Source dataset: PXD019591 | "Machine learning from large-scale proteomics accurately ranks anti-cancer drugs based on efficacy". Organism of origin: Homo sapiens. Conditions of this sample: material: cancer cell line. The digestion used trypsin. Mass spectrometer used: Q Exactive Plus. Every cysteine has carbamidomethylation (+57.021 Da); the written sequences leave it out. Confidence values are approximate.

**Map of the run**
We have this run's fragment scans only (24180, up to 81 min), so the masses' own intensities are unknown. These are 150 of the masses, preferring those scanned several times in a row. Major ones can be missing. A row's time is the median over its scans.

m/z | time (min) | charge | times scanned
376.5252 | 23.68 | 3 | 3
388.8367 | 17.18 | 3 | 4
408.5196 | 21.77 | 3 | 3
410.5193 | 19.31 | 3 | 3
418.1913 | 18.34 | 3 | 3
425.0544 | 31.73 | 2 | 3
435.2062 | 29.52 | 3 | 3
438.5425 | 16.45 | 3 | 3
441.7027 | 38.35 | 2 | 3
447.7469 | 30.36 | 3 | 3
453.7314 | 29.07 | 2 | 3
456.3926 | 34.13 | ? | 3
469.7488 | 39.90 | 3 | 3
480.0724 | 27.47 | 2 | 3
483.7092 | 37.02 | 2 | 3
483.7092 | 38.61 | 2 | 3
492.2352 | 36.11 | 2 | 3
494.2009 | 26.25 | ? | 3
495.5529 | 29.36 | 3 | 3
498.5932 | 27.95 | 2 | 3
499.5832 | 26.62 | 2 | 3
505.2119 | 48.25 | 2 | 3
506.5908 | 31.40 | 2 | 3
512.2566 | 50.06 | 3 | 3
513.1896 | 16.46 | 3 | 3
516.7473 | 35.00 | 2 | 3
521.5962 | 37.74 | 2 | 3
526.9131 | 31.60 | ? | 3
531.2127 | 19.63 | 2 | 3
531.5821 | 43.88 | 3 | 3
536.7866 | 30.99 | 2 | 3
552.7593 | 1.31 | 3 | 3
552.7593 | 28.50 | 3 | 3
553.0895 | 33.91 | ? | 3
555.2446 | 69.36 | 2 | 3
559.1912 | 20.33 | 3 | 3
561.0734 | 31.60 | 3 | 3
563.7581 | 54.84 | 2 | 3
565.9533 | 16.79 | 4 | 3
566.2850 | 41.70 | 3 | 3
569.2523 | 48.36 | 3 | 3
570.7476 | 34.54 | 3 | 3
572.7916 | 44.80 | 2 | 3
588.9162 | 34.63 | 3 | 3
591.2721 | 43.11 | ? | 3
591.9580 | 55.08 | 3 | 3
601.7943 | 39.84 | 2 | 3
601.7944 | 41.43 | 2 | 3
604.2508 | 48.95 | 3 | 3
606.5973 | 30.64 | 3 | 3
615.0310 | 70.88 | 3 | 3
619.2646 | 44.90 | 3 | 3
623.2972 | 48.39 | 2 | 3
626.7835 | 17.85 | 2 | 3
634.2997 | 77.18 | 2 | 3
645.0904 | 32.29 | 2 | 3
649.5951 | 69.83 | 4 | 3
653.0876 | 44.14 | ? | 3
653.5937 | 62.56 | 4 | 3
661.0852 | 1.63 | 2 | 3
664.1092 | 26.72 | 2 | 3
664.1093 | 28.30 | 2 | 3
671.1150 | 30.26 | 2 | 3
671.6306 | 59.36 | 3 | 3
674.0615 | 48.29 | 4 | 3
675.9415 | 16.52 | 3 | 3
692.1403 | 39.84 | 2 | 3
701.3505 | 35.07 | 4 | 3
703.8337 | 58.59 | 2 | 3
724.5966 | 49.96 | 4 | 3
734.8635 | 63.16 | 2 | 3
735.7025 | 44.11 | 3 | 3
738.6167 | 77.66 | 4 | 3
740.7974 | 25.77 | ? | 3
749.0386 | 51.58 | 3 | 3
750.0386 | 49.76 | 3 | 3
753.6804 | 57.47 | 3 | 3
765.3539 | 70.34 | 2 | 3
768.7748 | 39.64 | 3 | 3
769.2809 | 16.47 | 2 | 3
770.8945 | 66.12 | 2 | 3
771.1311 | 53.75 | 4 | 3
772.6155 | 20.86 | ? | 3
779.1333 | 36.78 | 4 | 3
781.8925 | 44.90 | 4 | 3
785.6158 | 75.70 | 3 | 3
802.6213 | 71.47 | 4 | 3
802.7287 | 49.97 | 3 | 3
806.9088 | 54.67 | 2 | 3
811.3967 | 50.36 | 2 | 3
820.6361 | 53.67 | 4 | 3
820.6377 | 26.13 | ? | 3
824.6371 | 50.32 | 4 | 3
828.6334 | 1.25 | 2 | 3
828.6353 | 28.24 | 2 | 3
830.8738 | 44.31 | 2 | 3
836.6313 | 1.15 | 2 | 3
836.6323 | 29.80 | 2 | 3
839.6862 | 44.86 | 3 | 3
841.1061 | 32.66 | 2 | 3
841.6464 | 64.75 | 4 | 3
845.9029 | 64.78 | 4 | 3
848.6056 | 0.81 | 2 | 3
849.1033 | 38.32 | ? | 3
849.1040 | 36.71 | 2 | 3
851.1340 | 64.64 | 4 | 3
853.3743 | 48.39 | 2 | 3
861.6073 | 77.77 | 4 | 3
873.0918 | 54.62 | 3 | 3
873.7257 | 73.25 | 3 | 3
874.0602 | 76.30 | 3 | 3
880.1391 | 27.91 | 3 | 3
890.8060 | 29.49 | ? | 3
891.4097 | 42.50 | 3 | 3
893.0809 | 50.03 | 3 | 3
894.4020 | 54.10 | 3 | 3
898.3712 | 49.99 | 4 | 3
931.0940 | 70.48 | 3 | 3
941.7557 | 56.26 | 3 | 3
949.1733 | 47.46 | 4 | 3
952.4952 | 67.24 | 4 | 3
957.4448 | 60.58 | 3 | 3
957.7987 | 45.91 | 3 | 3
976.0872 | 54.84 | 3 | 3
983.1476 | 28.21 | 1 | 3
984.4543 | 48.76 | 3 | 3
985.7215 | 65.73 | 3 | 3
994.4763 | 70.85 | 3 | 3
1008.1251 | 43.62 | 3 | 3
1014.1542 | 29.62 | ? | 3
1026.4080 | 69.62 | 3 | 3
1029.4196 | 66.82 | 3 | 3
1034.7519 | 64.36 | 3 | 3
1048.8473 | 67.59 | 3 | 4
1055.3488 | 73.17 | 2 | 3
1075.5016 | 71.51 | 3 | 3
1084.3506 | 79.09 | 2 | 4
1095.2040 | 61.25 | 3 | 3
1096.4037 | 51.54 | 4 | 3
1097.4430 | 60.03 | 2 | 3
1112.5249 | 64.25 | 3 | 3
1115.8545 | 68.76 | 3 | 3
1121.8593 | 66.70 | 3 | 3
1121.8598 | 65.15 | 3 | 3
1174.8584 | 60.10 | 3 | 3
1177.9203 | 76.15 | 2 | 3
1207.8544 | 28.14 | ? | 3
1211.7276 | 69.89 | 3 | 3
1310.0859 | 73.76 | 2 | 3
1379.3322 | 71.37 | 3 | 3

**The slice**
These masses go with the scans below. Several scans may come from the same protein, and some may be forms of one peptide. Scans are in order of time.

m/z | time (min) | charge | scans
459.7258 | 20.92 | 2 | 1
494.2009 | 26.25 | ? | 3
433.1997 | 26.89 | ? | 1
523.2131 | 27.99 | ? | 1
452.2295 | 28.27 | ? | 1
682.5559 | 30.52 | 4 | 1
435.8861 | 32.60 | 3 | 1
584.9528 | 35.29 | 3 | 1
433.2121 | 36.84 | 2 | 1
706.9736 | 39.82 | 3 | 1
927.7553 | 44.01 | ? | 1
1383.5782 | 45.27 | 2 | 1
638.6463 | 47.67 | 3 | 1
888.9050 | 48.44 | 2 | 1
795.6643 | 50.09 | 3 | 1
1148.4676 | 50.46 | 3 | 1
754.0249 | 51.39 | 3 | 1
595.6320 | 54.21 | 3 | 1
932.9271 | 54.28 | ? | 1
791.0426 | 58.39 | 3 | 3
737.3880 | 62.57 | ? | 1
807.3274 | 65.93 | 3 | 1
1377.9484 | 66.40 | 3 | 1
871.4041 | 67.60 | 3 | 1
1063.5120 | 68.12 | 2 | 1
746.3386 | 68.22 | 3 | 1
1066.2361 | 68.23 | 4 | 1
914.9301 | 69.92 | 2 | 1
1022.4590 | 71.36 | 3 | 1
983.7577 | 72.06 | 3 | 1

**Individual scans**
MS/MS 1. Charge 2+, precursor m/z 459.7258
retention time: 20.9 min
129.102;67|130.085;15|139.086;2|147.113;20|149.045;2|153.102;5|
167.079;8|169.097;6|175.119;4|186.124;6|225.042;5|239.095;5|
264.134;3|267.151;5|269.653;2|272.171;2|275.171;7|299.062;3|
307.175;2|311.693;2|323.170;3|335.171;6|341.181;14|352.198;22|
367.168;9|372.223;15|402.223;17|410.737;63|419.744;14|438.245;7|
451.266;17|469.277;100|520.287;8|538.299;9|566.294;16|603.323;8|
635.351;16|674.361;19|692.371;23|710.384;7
Ion assignments: y1-H2O 129.102, y1-NH3 130.085, y1 147.113, b2-NH3 169.097, b2 186.124, y6-H3PO4²⁺ 269.653, y3 275.171, internal PPGA 323.170, b4-H3PO4 352.198, y7²⁺ 367.168, y4 372.223, precursor-H3PO4²⁺ 410.737, y5 469.277, y6-H3PO4 538.299, b7-H3PO4 603.323, y7-H3PO4 635.351, b8-H3PO4 674.361, y8-H3PO4 692.371
Assignment: KGPS[Phospho]PPGAK
Confidence in the match: almost certain, 99%

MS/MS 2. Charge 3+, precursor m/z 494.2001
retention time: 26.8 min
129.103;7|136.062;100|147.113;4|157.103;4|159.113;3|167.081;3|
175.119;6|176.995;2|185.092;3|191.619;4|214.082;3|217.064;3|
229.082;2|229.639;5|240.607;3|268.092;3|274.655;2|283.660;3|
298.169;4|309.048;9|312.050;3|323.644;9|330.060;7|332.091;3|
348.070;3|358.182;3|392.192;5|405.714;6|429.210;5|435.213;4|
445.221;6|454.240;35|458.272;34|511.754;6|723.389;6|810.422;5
Ion assignments: y1 175.119, b3-H3PO4 214.082, y4²⁺ 229.639, y5²⁺ 298.169, y8²⁺ 405.714, y9²⁺ 454.240, y4 458.272, y10²⁺ 511.754, y7 723.389, y8 810.422
Assignment: SGS[Phospho]M[Oxidation]DPSGAHPSVR
Confidence in the match: about even, 50%
Could also be: S[Phospho]GSM[Oxidation]DPSGAHPSVR [about even, 45%]
Same sequence; the site is what is uncertain.

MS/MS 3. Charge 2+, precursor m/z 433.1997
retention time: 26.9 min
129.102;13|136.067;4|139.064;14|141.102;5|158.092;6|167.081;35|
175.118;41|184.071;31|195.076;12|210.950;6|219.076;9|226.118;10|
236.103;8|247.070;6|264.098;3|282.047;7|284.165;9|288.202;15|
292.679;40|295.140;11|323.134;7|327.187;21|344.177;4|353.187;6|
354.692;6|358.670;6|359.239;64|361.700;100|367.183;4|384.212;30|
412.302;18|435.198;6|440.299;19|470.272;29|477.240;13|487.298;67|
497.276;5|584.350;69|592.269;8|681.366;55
Ion assignments: y1-NH3 158.092, y1 175.118, b2-H3PO4 184.071, internal PQ 226.118, b2 282.047, y5-NH3²⁺ 284.165, y2 288.202, y5²⁺ 292.679, y6-H3PO4²⁺ 327.187, y3 359.239, precursor-H3PO4²⁺ 384.212, y4-NH3 470.272, y4 487.298, y5 584.350
Assignment: NS[Phospho]PQALR
Confidence in the match: almost certain, 99%

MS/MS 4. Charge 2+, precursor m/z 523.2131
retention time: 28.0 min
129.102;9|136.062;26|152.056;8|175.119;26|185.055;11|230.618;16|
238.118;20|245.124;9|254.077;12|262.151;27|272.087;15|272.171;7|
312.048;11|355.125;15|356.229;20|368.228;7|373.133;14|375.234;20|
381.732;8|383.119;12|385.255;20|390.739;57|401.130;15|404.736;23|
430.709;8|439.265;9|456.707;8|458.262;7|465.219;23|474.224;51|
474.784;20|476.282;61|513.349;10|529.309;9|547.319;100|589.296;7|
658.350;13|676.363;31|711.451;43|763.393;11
Ion assignments: y1 175.119, b2-H3PO4 185.055, y2-NH3 245.124, y2 262.151, b3-H3PO4 272.087, y3 375.234, b4-H3PO4 401.130, y8-H2O²⁺ 430.709, precursor-H3PO4²⁺ 474.224, y4 476.282, y5-H2O 529.309, y5 547.319, y6-H2O 658.350, y6 676.363, y7 763.393
Assignment: S[Phospho]DSEATISR
Confidence in the match: highly likely, 85%
Could also be: SDS[Phospho]EATISR [less likely, 10%]
Same sequence; the site is what is uncertain.

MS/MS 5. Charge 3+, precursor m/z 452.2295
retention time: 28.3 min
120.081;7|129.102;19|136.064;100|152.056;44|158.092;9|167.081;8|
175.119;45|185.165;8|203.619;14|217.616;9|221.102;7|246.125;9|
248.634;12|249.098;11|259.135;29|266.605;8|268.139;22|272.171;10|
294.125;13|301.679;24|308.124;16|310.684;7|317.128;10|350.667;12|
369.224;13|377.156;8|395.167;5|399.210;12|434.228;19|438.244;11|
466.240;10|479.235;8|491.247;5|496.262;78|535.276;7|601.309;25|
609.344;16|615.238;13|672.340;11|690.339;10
Ion assignments: y1-NH3 158.092, y1 175.119, b4-H3PO4²⁺ 217.616, y4²⁺ 248.634, b4²⁺ 266.605, b5-H3PO4²⁺ 268.139, b5-H2O²⁺ 308.124, b5²⁺ 317.128, y3 399.210, b4-H3PO4 434.228, y4-NH3 479.235, y4 496.262, b5-H3PO4 535.276, y5 609.344, b5-H2O 615.238
Assignment: RAS[Phospho]HTLLPSHR
Confidence in the match: almost certain, 99%

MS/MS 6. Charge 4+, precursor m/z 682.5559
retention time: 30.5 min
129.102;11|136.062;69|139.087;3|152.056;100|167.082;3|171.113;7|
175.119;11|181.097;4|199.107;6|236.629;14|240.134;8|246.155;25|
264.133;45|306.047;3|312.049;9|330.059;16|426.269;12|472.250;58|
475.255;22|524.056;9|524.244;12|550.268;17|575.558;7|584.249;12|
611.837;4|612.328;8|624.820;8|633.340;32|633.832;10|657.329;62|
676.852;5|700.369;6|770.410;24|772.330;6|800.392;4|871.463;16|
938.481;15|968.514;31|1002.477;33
Ion assignments: y1 175.119, y4²⁺ 236.629, b2-NH3 240.134, y2 246.155, y4 472.250, y6 657.329, y7 770.410, y8 871.463, y9 968.514
Assignment: QKSS[Phospho]PVNNHHS[Phospho]PGQTPTLGQPEAR
Confidence in the match: less likely, 30%
Could also be: QKSSPVNNHHS[Phospho]PGQT[Phospho]PTLGQPEAR [less likely, 20%]; QKSS[Phospho]PVNNHHSPGQT[Phospho]PTLGQPEAR [less likely, 15%]; QKS[Phospho]SPVNNHHS[Phospho]PGQTPTLGQPEAR [less likely, 5%]
Same sequence; the site is what is uncertain.

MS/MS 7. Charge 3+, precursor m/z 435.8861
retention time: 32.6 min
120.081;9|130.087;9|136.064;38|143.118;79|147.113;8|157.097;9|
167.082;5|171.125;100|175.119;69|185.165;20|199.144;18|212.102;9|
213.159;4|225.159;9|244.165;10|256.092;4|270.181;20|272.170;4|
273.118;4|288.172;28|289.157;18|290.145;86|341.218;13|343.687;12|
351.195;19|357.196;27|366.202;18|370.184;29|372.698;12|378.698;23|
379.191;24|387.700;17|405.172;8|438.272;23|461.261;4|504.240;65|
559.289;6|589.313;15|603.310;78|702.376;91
Ion assignments: y1-NH3 130.087, y1 147.113, a2 185.165, b2 213.159, y2 244.165, b3 270.181, b4 341.218, y4 438.272
Assignment: LVGATATSS[Phospho]PPPK
Confidence in the match: about even, 40%
Could also be: LVGATAT[Phospho]SSPPPK [less likely, 20%]; LVGATATS[Phospho]SPPPK [less likely, 15%]; LVGAT[Phospho]ATSSPPPK [less likely, 10%]
Same sequence; the site is what is uncertain.

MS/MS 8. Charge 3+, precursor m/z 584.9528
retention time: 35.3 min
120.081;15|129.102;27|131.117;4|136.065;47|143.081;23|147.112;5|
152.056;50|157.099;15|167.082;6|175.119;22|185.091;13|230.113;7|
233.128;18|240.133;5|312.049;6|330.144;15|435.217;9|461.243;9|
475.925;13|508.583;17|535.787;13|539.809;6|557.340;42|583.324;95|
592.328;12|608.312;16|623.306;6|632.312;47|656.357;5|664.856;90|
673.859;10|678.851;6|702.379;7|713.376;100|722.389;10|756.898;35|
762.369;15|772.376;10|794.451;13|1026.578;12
Ion assignments: b2 143.081, internal SP-H2O 167.082, y1 175.119, internal SP 185.091, b3 230.113, y13³⁺ 508.583, y10-H3PO4²⁺ 539.809, y5 557.340, y11-H3PO4²⁺ 583.324, y11-H2O²⁺ 623.306, y11²⁺ 632.312, y12-H3PO4²⁺ 664.856, y13-H3PO4²⁺ 713.376, y14-H3PO4²⁺ 756.898, y13²⁺ 762.369, y8-H3PO4 794.451
Assignment: AASPYSQRPAS[Phospho]PTAIR
Confidence in the match: almost certain, 99%

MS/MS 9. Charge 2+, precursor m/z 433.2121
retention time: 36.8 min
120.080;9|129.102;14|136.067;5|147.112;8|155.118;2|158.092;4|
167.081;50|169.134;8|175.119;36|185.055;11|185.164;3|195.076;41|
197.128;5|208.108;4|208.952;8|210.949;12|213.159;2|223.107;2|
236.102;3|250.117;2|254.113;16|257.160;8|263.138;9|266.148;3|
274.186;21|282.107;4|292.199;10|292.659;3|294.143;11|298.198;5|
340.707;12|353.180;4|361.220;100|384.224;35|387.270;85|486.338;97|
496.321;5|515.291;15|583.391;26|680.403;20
Ion assignments: y1-NH3 158.092, internal PV-CO 169.134, y1 175.119, b2-H3PO4 185.055, internal VI-CO 185.164, internal PV 197.128, internal VI 213.159, y2-NH3 257.160, y2 274.186, b3-H3PO4 282.107, y5²⁺ 292.199, precursor-H3PO4²⁺ 384.224, y3 387.270, y4 486.338, y5 583.391
Assignment: DS[Phospho]PVIVR
Confidence in the match: almost certain, 99%

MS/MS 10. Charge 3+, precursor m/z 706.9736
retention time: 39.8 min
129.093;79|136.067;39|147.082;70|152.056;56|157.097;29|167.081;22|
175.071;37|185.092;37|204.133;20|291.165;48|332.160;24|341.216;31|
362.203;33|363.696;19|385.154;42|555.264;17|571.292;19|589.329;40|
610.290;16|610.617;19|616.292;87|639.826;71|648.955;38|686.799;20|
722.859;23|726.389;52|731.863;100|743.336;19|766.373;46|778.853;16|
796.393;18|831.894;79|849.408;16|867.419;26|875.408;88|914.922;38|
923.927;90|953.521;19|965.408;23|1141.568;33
Ion assignments: internal SP-CO 157.097, internal SP-H2O 167.081, b2 175.071, internal SP 185.092, y2 204.133, y3 291.165, y4 362.203, y7²⁺ 363.696, y11²⁺ 571.292, y6 589.329, y12²⁺ 639.826, y18³⁺ 648.955, y14-H2O²⁺ 722.859, y7 726.389, y14²⁺ 731.863, y15-H3PO4²⁺ 766.373, y16-H3PO4²⁺ 831.894, y17-H3PO4²⁺ 875.408, y18-H3PO4²⁺ 923.927, y9 953.521, y11 1141.568
Assignment: SSPSMS[Phospho]PSHGMNIHNLASGK
Confidence in the match: highly likely, 95%

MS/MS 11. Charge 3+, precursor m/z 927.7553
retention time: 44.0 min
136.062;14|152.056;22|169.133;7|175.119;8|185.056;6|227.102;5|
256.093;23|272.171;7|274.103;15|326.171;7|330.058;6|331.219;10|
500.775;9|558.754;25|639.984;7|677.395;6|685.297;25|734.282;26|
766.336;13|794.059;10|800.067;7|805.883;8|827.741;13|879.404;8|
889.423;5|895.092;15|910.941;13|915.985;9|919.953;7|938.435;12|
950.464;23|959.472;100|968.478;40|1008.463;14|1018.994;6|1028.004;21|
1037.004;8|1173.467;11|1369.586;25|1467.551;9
Ion assignments: y1 175.119, b2-H2O 185.056, internal PEV 326.171, y2 331.219, y9²⁺ 558.754, b7 766.336, y14-H3PO4²⁺ 805.883, precursor-H3PO4³⁺ 895.092, y16-H3PO4²⁺ 910.941, y17-H3PO4²⁺ 959.472, y17²⁺ 1008.463, y18-H3PO4²⁺ 1028.004
Assignment: SDTPEVHPPLPISQS[Phospho]PENESNDRR
Confidence in the match: more likely than not, 75%
Could also be: SDTPEVHPPLPIS[Phospho]QSPENESNDRR [less likely, 10%]
Same sequence; the site is what is uncertain.

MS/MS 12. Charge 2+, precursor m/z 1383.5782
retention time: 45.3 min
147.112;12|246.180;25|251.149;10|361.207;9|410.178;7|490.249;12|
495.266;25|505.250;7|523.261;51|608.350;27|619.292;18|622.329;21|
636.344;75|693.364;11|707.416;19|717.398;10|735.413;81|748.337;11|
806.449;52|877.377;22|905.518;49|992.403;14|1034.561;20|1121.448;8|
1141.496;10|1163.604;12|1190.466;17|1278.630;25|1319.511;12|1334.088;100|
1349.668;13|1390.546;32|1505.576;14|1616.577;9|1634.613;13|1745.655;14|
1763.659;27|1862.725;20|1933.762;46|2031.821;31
Ion assignments: y1 147.112, y2 246.180, internal HL 251.149, y3 361.207, internal SGQH 410.178, y4 490.249, a5 495.266, b5-H2O 505.250, b5 523.261, a6 608.350, y5 619.292, b6 636.344, a7 707.416, b7-H2O 717.398, b7 735.413, y6 748.337, b8 806.449, y7 877.377, b9 905.518, y8 992.403, b10 1034.561, y9 1121.448, b11 1163.604, y10-H3PO4 1190.466, b12 1278.630, y11-H3PO4 1319.511, b13 1349.668, y12-H3PO4 1390.546, y13-H3PO4 1505.576, y14-H3PO4 1634.613, y15-H3PO4 1763.659, y16-H3PO4 1862.725, y17-H3PO4 1933.762
Assignment: ISGQHLVAVEEDAES[Phospho]EDEEEEDVK
Confidence in the match: almost certain, 99%

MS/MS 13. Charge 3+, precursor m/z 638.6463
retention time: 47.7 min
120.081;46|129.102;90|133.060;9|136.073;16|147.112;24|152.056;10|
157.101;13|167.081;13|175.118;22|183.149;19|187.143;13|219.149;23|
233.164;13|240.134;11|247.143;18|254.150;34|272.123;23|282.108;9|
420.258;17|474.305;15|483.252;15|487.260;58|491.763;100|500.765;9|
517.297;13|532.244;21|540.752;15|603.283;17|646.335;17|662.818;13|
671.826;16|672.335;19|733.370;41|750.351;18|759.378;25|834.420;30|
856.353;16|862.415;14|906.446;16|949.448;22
Ion assignments: imm. F 120.081, y1-H2O 129.102, y1 147.112, internal VF-CO 219.149, internal VF 247.143, b4 474.305, b9²⁺ 483.252, b10-H3PO4²⁺ 491.763, y4 517.297, b10-NH3²⁺ 532.244, b10²⁺ 540.752, y5 646.335, y13-H3PO4²⁺ 671.826, y6 733.370, y7 834.420, y8 949.448
Assignment: KVFVGGLS[Phospho]PDTSEEQIK
Confidence in the match: highly likely, 90%

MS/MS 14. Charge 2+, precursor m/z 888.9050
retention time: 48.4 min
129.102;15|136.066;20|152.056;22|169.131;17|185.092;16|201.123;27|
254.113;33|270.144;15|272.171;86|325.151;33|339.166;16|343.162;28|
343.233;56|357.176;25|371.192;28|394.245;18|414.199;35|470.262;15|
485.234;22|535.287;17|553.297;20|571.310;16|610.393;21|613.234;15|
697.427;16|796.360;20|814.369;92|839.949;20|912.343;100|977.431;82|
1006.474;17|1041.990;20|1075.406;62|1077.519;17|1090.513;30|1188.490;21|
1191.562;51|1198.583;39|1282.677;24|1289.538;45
Ion assignments: internal PS 185.092, b2 201.123, b3-H2O 270.144, y2 272.171, b4-H2O 357.176, b5-H2O 470.262, b6-H2O 571.310, y5 613.234, y8-H3PO4 814.369, y8 912.343, y9-H3PO4 977.431, y9 1075.406, y10-H3PO4 1090.513, y10 1188.490, y11-H3PO4 1191.562, y11 1289.538
Assignment: VTSSITIYPSDSSS[Phospho]PR
Confidence in the match: more likely than not, 80%
Could also be: VTSSITIYPSDS[Phospho]SSPR [less likely, 5%]
Same sequence; the site is what is uncertain.

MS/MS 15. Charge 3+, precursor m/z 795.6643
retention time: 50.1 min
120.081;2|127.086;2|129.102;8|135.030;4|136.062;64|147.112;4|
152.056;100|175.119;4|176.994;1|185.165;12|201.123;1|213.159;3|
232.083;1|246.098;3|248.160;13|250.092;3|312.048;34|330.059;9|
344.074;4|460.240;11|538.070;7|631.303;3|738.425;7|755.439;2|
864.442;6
Ion assignments: imm. F 120.081, y1-H2O 129.102, y1 147.112, a2 185.165, b2 213.159, y2 248.160, y4 460.240, y12-H3PO4²⁺ 631.303, y7 864.442
Assignment: VIS[Phospho]DSESDIGGS[Phospho]DVEFKPDTK
Confidence in the match: about even, 40%
Could also be: VISDS[Phospho]ESDIGGS[Phospho]DVEFKPDTK [less likely, 30%]; VISDSES[Phospho]DIGGS[Phospho]DVEFKPDTK [less likely, 5%]
Same sequence; the site is what is uncertain.

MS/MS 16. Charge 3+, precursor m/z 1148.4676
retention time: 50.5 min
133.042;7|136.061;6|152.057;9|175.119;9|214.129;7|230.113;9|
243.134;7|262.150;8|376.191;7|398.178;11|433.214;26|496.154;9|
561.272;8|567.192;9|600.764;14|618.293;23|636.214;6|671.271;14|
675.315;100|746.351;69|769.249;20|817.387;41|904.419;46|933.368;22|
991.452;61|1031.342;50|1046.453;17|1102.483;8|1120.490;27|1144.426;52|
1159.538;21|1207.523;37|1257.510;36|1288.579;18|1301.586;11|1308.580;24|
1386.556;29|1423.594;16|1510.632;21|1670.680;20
Ion assignments: imm. C(cam) 133.042, y1 175.119, b2 214.129, internal TQ 230.113, internal LE 243.134, y2 262.150, y3 376.191, b4-H3PO4 398.178, y4 433.214, b4 496.154, y5 561.272, b5 567.192, y6 618.293, b6-H2O 636.214, b7-H3PO4 671.271, y7 675.315, y8 746.351, b7 769.249, y9 817.387, y10 904.419, b9-H3PO4 933.368, y11 991.452, b9 1031.342, b10-H3PO4 1046.453, y12-H2O 1102.483, y12 1120.490, b10 1144.426, b11-H3PO4 1159.538, y13 1207.523, b11 1257.510, b12-H3PO4 1288.579, y14 1308.580, b12 1386.556, y15 1423.594, y16 1510.632
Assignment: RGS[Phospho]DASDFDLLETQSACSDTSESSAAGGQGNSR
Confidence in the match: almost certain, 98%

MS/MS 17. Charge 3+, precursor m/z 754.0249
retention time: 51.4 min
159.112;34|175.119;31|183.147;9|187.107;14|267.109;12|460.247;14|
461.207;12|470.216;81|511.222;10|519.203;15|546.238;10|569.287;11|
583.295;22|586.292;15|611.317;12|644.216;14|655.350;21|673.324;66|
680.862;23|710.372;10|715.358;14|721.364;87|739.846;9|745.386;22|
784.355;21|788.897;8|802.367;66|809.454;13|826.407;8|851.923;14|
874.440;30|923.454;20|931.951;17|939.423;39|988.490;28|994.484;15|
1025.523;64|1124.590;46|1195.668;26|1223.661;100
Ion assignments: a2 159.112, y1 175.119, b2 187.107, internal HE 267.109, y4 460.247, y9-H3PO4²⁺ 470.216, y9²⁺ 519.203, y11-H3PO4²⁺ 569.287, y6-H3PO4 586.292, y7-H3PO4 673.324, b12²⁺ 680.862, precursor-H3PO4³⁺ 721.364, y14-H3PO4²⁺ 739.846, b13²⁺ 745.386, b14²⁺ 788.897, y8-H3PO4 802.367, b16-H3PO4²⁺ 851.923, y16-H3PO4²⁺ 874.440, y17-H3PO4²⁺ 931.951, y9-H3PO4 939.423, y18-H3PO4²⁺ 988.490, b19-H3PO4²⁺ 994.484, b9 1025.523, b10 1124.590, a11 1195.668, b11 1223.661
Assignment: SVIDLRPEDVVHESGS[Phospho]LGDR
Confidence in the match: almost certain, 99%

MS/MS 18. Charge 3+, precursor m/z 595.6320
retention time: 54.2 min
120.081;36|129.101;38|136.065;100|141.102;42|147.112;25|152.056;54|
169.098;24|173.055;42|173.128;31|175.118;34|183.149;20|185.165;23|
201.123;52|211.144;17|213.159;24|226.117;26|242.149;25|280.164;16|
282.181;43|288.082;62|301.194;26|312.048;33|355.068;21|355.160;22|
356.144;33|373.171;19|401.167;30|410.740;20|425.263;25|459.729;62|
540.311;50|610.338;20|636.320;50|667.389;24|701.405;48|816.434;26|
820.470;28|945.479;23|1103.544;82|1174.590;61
Ion assignments: b2 173.055, y1 175.118, internal PAG 226.117, internal LPA 282.181, b3 288.082, a4 373.171, b4 401.167, y3 425.263, y11²⁺ 636.320, y5 701.405, y6 816.434, y7 945.479, y9 1103.544, y10 1174.590
Assignment: GDDLLPAGTEDYIHIR
Confidence in the match: almost certain, 99%

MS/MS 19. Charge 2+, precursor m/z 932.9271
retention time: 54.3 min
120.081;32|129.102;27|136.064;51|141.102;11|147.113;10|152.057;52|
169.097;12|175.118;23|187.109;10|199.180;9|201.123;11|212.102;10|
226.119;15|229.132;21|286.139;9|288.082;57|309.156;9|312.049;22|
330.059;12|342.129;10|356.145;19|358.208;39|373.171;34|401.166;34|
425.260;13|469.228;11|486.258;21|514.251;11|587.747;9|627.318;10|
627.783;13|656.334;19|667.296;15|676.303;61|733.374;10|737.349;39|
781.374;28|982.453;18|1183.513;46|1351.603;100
Compared with scan 18, the neutral mass is about 79.97 Da heavier. Recurring here: scan 18's b3, b4, y1 and y3. Moved by the same mass, divided by the ion's charge: that scan's y5 to 781.374, y9 to 1183.513, y11²⁺ to 676.303.
Ion assignments: internal PA-CO 141.102, internal PA 169.097, y1 175.118, internal PAG 226.119, b3 288.082, a4 373.171, b4 401.166, y3 425.260, a5 486.258, b5 514.251, y10²⁺ 627.783, y11-H2O²⁺ 667.296, y11²⁺ 676.303, y5 781.374, y9 1183.513, y11 1351.603
Assignment: GDDLLPAGTEDY[Phospho]IHIR
Confidence in the match: almost certain, 99%

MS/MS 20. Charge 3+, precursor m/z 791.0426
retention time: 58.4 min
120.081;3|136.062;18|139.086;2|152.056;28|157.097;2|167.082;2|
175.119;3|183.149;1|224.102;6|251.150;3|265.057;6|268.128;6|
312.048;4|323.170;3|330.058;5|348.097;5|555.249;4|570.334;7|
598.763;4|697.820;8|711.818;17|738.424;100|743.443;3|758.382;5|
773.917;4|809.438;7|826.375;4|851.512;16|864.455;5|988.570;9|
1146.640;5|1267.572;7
Ion assignments: nothing assigned
Assignment: none found

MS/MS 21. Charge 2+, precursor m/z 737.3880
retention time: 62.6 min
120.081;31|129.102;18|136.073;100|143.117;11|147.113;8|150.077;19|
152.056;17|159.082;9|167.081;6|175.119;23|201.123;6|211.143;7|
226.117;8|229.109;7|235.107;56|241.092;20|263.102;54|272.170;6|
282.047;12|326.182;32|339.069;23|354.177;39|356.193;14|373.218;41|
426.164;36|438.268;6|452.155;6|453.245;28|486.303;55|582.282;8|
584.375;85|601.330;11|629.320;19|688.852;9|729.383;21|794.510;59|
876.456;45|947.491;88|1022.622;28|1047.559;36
Ion assignments: y1-H2O 129.102, y1 147.113, b4-H3PO4 241.092, b3 282.047, b4 339.069, b5-H3PO4 354.177, internal IPLN 438.268, b5 452.155, b6-H3PO4 453.245, b7-H3PO4 582.282, y5 584.375, y7 794.510, y9 1022.622
Assignment: S[Phospho]GGGIVEPIPLNIK
Confidence in the match: almost certain, 99%

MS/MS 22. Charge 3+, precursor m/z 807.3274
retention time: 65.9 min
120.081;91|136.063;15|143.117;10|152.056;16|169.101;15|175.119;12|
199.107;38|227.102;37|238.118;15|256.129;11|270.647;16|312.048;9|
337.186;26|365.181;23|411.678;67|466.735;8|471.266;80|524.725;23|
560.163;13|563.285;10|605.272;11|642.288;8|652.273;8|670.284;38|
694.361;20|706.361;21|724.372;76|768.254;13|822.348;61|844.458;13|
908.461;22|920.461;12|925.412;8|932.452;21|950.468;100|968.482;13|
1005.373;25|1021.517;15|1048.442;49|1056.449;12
Ion assignments: imm. F 120.081, y1 175.119, internal PE-CO 199.107, internal PE 227.102, internal PAS-H2O 238.118, internal PAS 256.129, y6-H3PO4²⁺ 270.647, y8²⁺ 411.678, y5 471.266, y10²⁺ 524.725, internal PASMFA 605.272, b7-H3PO4 670.284, y8-H3PO4 724.372, b7 768.254, y8 822.348, b10-H3PO4 925.412, y10-H3PO4 950.468, b10-H2O 1005.373, y10 1048.442, b11-H3PO4 1056.449
Assignment: SAMDS[Phospho]PVPASMFAPEPSS[Phospho]PGAAR
Confidence in the match: more likely than not, 70%
Could also be: S[Phospho]AMDSPVPASMFAPEPSS[Phospho]PGAAR [less likely, 10%]
Same sequence; the site is what is uncertain.

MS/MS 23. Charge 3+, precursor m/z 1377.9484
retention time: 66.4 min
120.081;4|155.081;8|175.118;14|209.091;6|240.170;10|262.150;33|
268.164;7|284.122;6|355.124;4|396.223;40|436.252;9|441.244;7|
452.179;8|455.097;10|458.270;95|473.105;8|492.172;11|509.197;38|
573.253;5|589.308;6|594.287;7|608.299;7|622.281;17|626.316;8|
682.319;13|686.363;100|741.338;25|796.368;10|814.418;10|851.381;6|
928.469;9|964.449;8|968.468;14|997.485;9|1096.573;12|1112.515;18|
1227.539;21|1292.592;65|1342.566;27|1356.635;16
Ion assignments: imm. F 120.081, internal PG 155.081, y1 175.118, y2 262.150, internal PGL 268.164, internal EPG 284.122, b3 355.124, internal PGLQ 396.223, internal PPLQ 436.252, y4-NH3 441.244, b4 452.179, y4 458.270, b5-NH3 492.172, b5 509.197, y5 589.308, a6 594.287, b6 622.281, internal PGLQTE 626.316, internal PPLQMD 682.319, y6 686.363, y7 814.418, b8 851.381, y8 928.469, y9-H3PO4 997.485, y10-H3PO4 1112.515, y11-H3PO4 1227.539, y23-H3PO4²⁺ 1292.592, y12-H3PO4 1342.566, y24-H3PO4²⁺ 1356.635
Assignment: [Gln->pyro-Glu]-QNEPGLQTEDVQKPPLQMDNSVFLDDDS[Phospho]NQPMPVSR
Confidence in the match: almost certain, 99%

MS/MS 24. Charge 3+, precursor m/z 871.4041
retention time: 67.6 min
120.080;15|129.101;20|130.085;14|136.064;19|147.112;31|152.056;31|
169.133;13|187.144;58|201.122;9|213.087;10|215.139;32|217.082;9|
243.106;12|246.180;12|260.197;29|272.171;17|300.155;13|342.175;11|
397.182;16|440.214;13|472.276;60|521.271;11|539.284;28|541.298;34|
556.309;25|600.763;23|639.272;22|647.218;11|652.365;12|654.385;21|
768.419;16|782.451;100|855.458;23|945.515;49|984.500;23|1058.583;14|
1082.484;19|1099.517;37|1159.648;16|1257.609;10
Ion assignments: y1-H2O 129.101, y1-NH3 130.085, y1 147.112, a2 187.144, internal LS 201.122, internal PD 213.087, b2 215.139, internal SE 217.082, y2 260.197, internal IAD 300.155, internal AGNV 342.175, b5-NH3 440.214, y4 472.276, b6-NH3 539.284, y5-H3PO4 541.298, b6 556.309, y5 639.272, b7-NH3 652.365, y6-H3PO4 654.385, y7-H3PO4 768.419, b9 855.458, y9-H3PO4 984.500, y9 1082.484, y10-H3PO4 1099.517
Assignment: TLAGNVIADLSDSSADSENLS[Phospho]PDIK
Confidence in the match: almost certain, 99%

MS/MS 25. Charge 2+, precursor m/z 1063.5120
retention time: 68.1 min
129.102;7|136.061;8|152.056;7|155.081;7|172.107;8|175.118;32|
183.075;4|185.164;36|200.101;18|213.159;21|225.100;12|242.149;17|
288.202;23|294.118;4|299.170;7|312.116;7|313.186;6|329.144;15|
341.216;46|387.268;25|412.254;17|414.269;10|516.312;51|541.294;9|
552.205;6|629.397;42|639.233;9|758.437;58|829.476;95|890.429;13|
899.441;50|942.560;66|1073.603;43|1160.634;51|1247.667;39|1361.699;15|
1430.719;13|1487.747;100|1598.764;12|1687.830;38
Ion assignments: internal QA-CO 172.107, y1 175.118, a2 185.164, internal QA 200.101, b2 213.159, internal IQ 242.149, y2 288.202, internal IQA 313.186, internal QAE 329.144, b3 341.216, y3 387.268, b4 412.254, y4 516.312, b5 541.294, y5 629.397, y6 758.437, y7 829.476, y8 942.560, y9 1073.603, y10 1160.634, y11 1247.667, y12 1361.699, y13-H3PO4 1430.719, y14-H3PO4 1487.747, y16-H3PO4 1687.830
Assignment: VIQAEGS[Phospho]NSSMLAEIEVLR
Confidence in the match: almost certain, 99%

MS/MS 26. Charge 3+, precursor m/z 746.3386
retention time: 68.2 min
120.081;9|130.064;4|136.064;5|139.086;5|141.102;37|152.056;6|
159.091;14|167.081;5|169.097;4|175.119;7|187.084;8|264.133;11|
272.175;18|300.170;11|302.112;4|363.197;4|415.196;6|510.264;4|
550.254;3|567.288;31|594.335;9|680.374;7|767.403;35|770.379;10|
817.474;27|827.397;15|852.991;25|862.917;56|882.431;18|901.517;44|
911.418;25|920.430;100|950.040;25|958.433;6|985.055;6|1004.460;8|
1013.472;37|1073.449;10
Ion assignments: imm. F 120.081, imm. W 159.091, y1 175.119, a2 272.175, b2 300.170, internal WD 302.112, y3 363.197, b3 415.196, y4 510.264, y5 567.288, y6 680.374, y7 767.403, y14-H3PO4²⁺ 770.379, y15-H3PO4²⁺ 827.397, y16-H3PO4²⁺ 862.917, y8 882.431, y17-H3PO4²⁺ 920.430, y18-H3PO4²⁺ 1013.472
Assignment: IWDANGS[Phospho]RDFLDSLGFSTR
Confidence in the match: almost certain, 99%

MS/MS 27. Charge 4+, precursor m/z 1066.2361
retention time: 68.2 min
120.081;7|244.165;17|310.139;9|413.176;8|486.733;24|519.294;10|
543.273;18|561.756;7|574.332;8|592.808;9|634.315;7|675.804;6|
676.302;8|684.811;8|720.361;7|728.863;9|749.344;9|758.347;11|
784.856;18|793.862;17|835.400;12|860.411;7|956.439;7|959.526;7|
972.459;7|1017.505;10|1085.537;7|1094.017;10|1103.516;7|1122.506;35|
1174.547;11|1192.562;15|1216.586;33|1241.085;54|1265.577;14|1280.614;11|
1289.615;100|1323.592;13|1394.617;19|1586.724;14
Ion assignments: imm. F 120.081, y2 244.165, b4-H3PO4 413.176, y5 519.294, y10²⁺ 561.756, y6 634.315, b13-H3PO4²⁺ 684.811, y7 749.344, b14-H3PO4²⁺ 758.347, b15-H3PO4²⁺ 793.862, y10 1122.506, y22²⁺ 1192.562, y23²⁺ 1241.085, y24-H2O²⁺ 1280.614, y24²⁺ 1289.615, y12 1323.592, y13 1394.617, b15-H3PO4 1586.724
Assignment: S[Phospho]NTQGPAYSHLTEFAPPPTPMVDHLVASNPFEDDFGAPK
Confidence in the match: less likely, 35%
Could also be: SNTQGPAYS[Phospho]HLTEFAPPPTPMVDHLVASNPFEDDFGAPK [less likely, 25%]; SNT[Phospho]QGPAYSHLTEFAPPPTPMVDHLVASNPFEDDFGAPK [less likely, 15%]; SNTQGPAYSHLT[Phospho]EFAPPPTPMVDHLVASNPFEDDFGAPK [less likely, 10%]
Same sequence; the site is what is uncertain.

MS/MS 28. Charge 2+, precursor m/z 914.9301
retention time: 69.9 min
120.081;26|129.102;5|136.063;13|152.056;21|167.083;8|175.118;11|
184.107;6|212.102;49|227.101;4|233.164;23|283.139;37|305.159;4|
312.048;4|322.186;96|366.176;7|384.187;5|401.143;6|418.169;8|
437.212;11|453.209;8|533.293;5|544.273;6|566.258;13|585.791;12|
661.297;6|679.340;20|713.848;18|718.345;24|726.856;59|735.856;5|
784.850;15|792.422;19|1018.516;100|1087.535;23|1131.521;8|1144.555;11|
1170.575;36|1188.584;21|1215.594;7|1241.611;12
Ion assignments: imm. F 120.081, y1 175.118, internal PN-CO 184.107, internal PN 212.102, internal PE 227.101, a2 233.164, internal PNA 283.139, y2-NH3 305.159, y2 322.186, internal PNAT 384.187, y3 437.212, y9-H3PO4²⁺ 544.273, y4 566.258, y5 679.340, y13-H3PO4²⁺ 735.856, y13²⁺ 784.850, y6 792.422, y8 1018.516, y9-H3PO4 1087.535, y10-H3PO4 1188.584
Assignment: LFPNATS[Phospho]PELLEDFR
Confidence in the match: almost certain, 99%

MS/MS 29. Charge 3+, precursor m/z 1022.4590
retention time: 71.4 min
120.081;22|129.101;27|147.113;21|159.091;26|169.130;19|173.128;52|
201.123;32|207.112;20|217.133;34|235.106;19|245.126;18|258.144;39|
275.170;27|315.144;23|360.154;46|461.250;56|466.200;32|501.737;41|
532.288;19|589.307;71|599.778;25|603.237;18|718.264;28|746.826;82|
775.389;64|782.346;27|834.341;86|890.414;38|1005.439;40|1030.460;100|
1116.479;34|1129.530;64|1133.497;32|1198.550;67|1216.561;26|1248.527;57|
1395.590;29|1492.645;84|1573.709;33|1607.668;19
Ion assignments: imm. F 120.081, y1-H2O 129.101, y1 147.113, imm. W 159.091, internal SI-CO 173.128, internal SI 201.123, a2 207.112, internal PF-CO 217.133, b2 235.106, internal PF 245.126, y2-NH3 258.144, y2 275.170, internal WQ 315.144, internal DPF 360.154, y3 461.250, b7²⁺ 466.200, y4 532.288, y5 589.307, b10-H2O²⁺ 599.778, internal PFDQD 603.237, internal PFDQDD 718.264, y12²⁺ 746.826, y6 775.389, b6 834.341, y7 890.414, y8 1005.439, b8 1030.460, y9-NH3 1116.479, b9 1129.530, y9 1133.497, b10-H2O 1198.550, b10 1216.561, y10 1248.527, y11 1395.590, y12 1492.645, b13 1573.709, y13 1607.668
Assignment: SFIKDY[Phospho]PVVSIEDPFDQDDWGAWQK
Confidence in the match: almost certain, 99%

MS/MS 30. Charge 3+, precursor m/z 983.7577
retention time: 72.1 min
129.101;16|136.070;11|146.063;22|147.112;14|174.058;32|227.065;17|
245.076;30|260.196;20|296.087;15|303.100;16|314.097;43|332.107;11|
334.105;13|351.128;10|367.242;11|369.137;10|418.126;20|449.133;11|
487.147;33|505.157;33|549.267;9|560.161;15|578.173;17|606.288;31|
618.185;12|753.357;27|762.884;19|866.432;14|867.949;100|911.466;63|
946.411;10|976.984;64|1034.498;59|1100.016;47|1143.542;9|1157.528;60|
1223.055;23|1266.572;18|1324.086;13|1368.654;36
Ion assignments: y1-H2O 129.101, a1 146.063, y1 147.112, b1 174.058, internal ED-H2O 227.065, internal ED 245.076, y2 260.196, b2 303.100, internal EDS-H2O 314.097, internal EDS 332.107, internal DSM 334.105, internal PLR 367.242, b3 418.126, internal DSMD 449.133, b4-H2O 487.147, b4 505.157, y4 549.267, y5 606.288, b5-H2O 618.185, y6 753.357, y12²⁺ 762.884, y7 866.432, y14²⁺ 867.949, y15²⁺ 911.466, y16²⁺ 976.984, y17²⁺ 1034.498, y18²⁺ 1100.016, y9 1143.542, y19²⁺ 1157.528, y20²⁺ 1223.055, y21²⁺ 1266.572, y22²⁺ 1324.086, y11 1368.654
Assignment: [Acetyl]-MEDSMDMDMSPLRPQNYLFGCELK
Confidence in the match: almost certain, 99%

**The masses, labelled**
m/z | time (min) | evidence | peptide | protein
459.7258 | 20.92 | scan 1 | KGPS[Phospho]PPGAK | WRNIP1
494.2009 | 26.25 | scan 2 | SGS[Phospho]M[Oxidation]DPSGAHPSVR (site uncertain) | KHDRBS1
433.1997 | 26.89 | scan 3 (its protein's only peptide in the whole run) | NS[Phospho]PQALR | TAOK1 (rests on one peptide)
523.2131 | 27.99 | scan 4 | S[Phospho]DSEATISR (site uncertain) | CEP170
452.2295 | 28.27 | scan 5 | RAS[Phospho]HTLLPSHR | ACIN1
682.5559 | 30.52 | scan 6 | QKSS[Phospho]PVNNHHS[Phospho]PGQTPTLGQPEAR (only a guess) | CEP170 (or a close relative), if the peptide is right
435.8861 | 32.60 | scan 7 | LVGATATSS[Phospho]PPPK (site uncertain) | FYTTD1
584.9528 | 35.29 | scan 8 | AASPYSQRPAS[Phospho]PTAIR | PKP4
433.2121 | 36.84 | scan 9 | DS[Phospho]PVIVR | CIC
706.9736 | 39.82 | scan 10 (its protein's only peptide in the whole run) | SSPSMS[Phospho]PSHGMNIHNLASGK | RANBP9 (rests on one peptide)
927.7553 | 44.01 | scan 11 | SDTPEVHPPLPISQS[Phospho]PENESNDRR (site uncertain) | KMT2A
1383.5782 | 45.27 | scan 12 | ISGQHLVAVEEDAES[Phospho]EDEEEEDVK | NPM1
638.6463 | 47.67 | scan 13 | KVFVGGLS[Phospho]PDTSEEQIK | HNRNPDL
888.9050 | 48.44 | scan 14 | VTSSITIYPSDSSS[Phospho]PR (site uncertain) | LUZP1
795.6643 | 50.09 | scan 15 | VIS[Phospho]DSESDIGGS[Phospho]DVEFKPDTK (only a guess) | MSH6, if the peptide is right
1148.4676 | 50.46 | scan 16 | RGS[Phospho]DASDFDLLETQSACSDTSESSAAGGQGNSR | MACF1
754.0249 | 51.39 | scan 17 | SVIDLRPEDVVHESGS[Phospho]LGDR | SYTL4
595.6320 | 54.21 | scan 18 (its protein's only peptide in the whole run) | GDDLLPAGTEDYIHIR | EIF1B (or a close relative) (rests on one peptide)
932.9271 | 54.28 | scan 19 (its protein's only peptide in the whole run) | GDDLLPAGTEDY[Phospho]IHIR | EIF1B (or a close relative) (rests on one peptide)
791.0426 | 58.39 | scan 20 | unassigned | -
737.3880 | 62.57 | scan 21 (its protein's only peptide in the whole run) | S[Phospho]GGGIVEPIPLNIK | GPATCH11 (rests on one peptide)
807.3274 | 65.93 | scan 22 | SAMDS[Phospho]PVPASMFAPEPSS[Phospho]PGAAR (site uncertain) | GTPBP1
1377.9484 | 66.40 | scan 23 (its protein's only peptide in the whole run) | [Gln->pyro-Glu]-QNEPGLQTEDVQKPPLQMDNSVFLDDDS[Phospho]NQPMPVSR | C1orf174 (rests on one peptide)
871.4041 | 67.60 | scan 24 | TLAGNVIADLSDSSADSENLS[Phospho]PDIK | N4BP1
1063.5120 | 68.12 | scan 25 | VIQAEGS[Phospho]NSSMLAEIEVLR | LUZP1
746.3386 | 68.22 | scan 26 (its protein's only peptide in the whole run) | IWDANGS[Phospho]RDFLDSLGFSTR | TYMS (rests on one peptide)
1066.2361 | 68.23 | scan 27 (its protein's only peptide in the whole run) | S[Phospho]NTQGPAYSHLTEFAPPPTPMVDHLVASNPFEDDFGAPK (site uncertain) | PYGO2 (rests on one peptide)
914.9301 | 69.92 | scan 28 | LFPNATS[Phospho]PELLEDFR | AKNA
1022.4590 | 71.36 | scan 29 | SFIKDY[Phospho]PVVSIEDPFDQDDWGAWQK | ENO1
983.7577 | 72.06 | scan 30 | [Acetyl]-MEDSMDMDMSPLRPQNYLFGCELK | NPM1

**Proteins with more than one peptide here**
- Scans 12 and 30: 2 peptides of Nucleophosmin (NPM1, P06748). These scans cover residues 1-24 and 111-134 of its 294 residues.
- Scans 14 and 25: 2 peptides of Leucine zipper protein 1 (LUZP1, Q86V48). These scans cover residues 51-69 and 792-807 of its 1076 residues.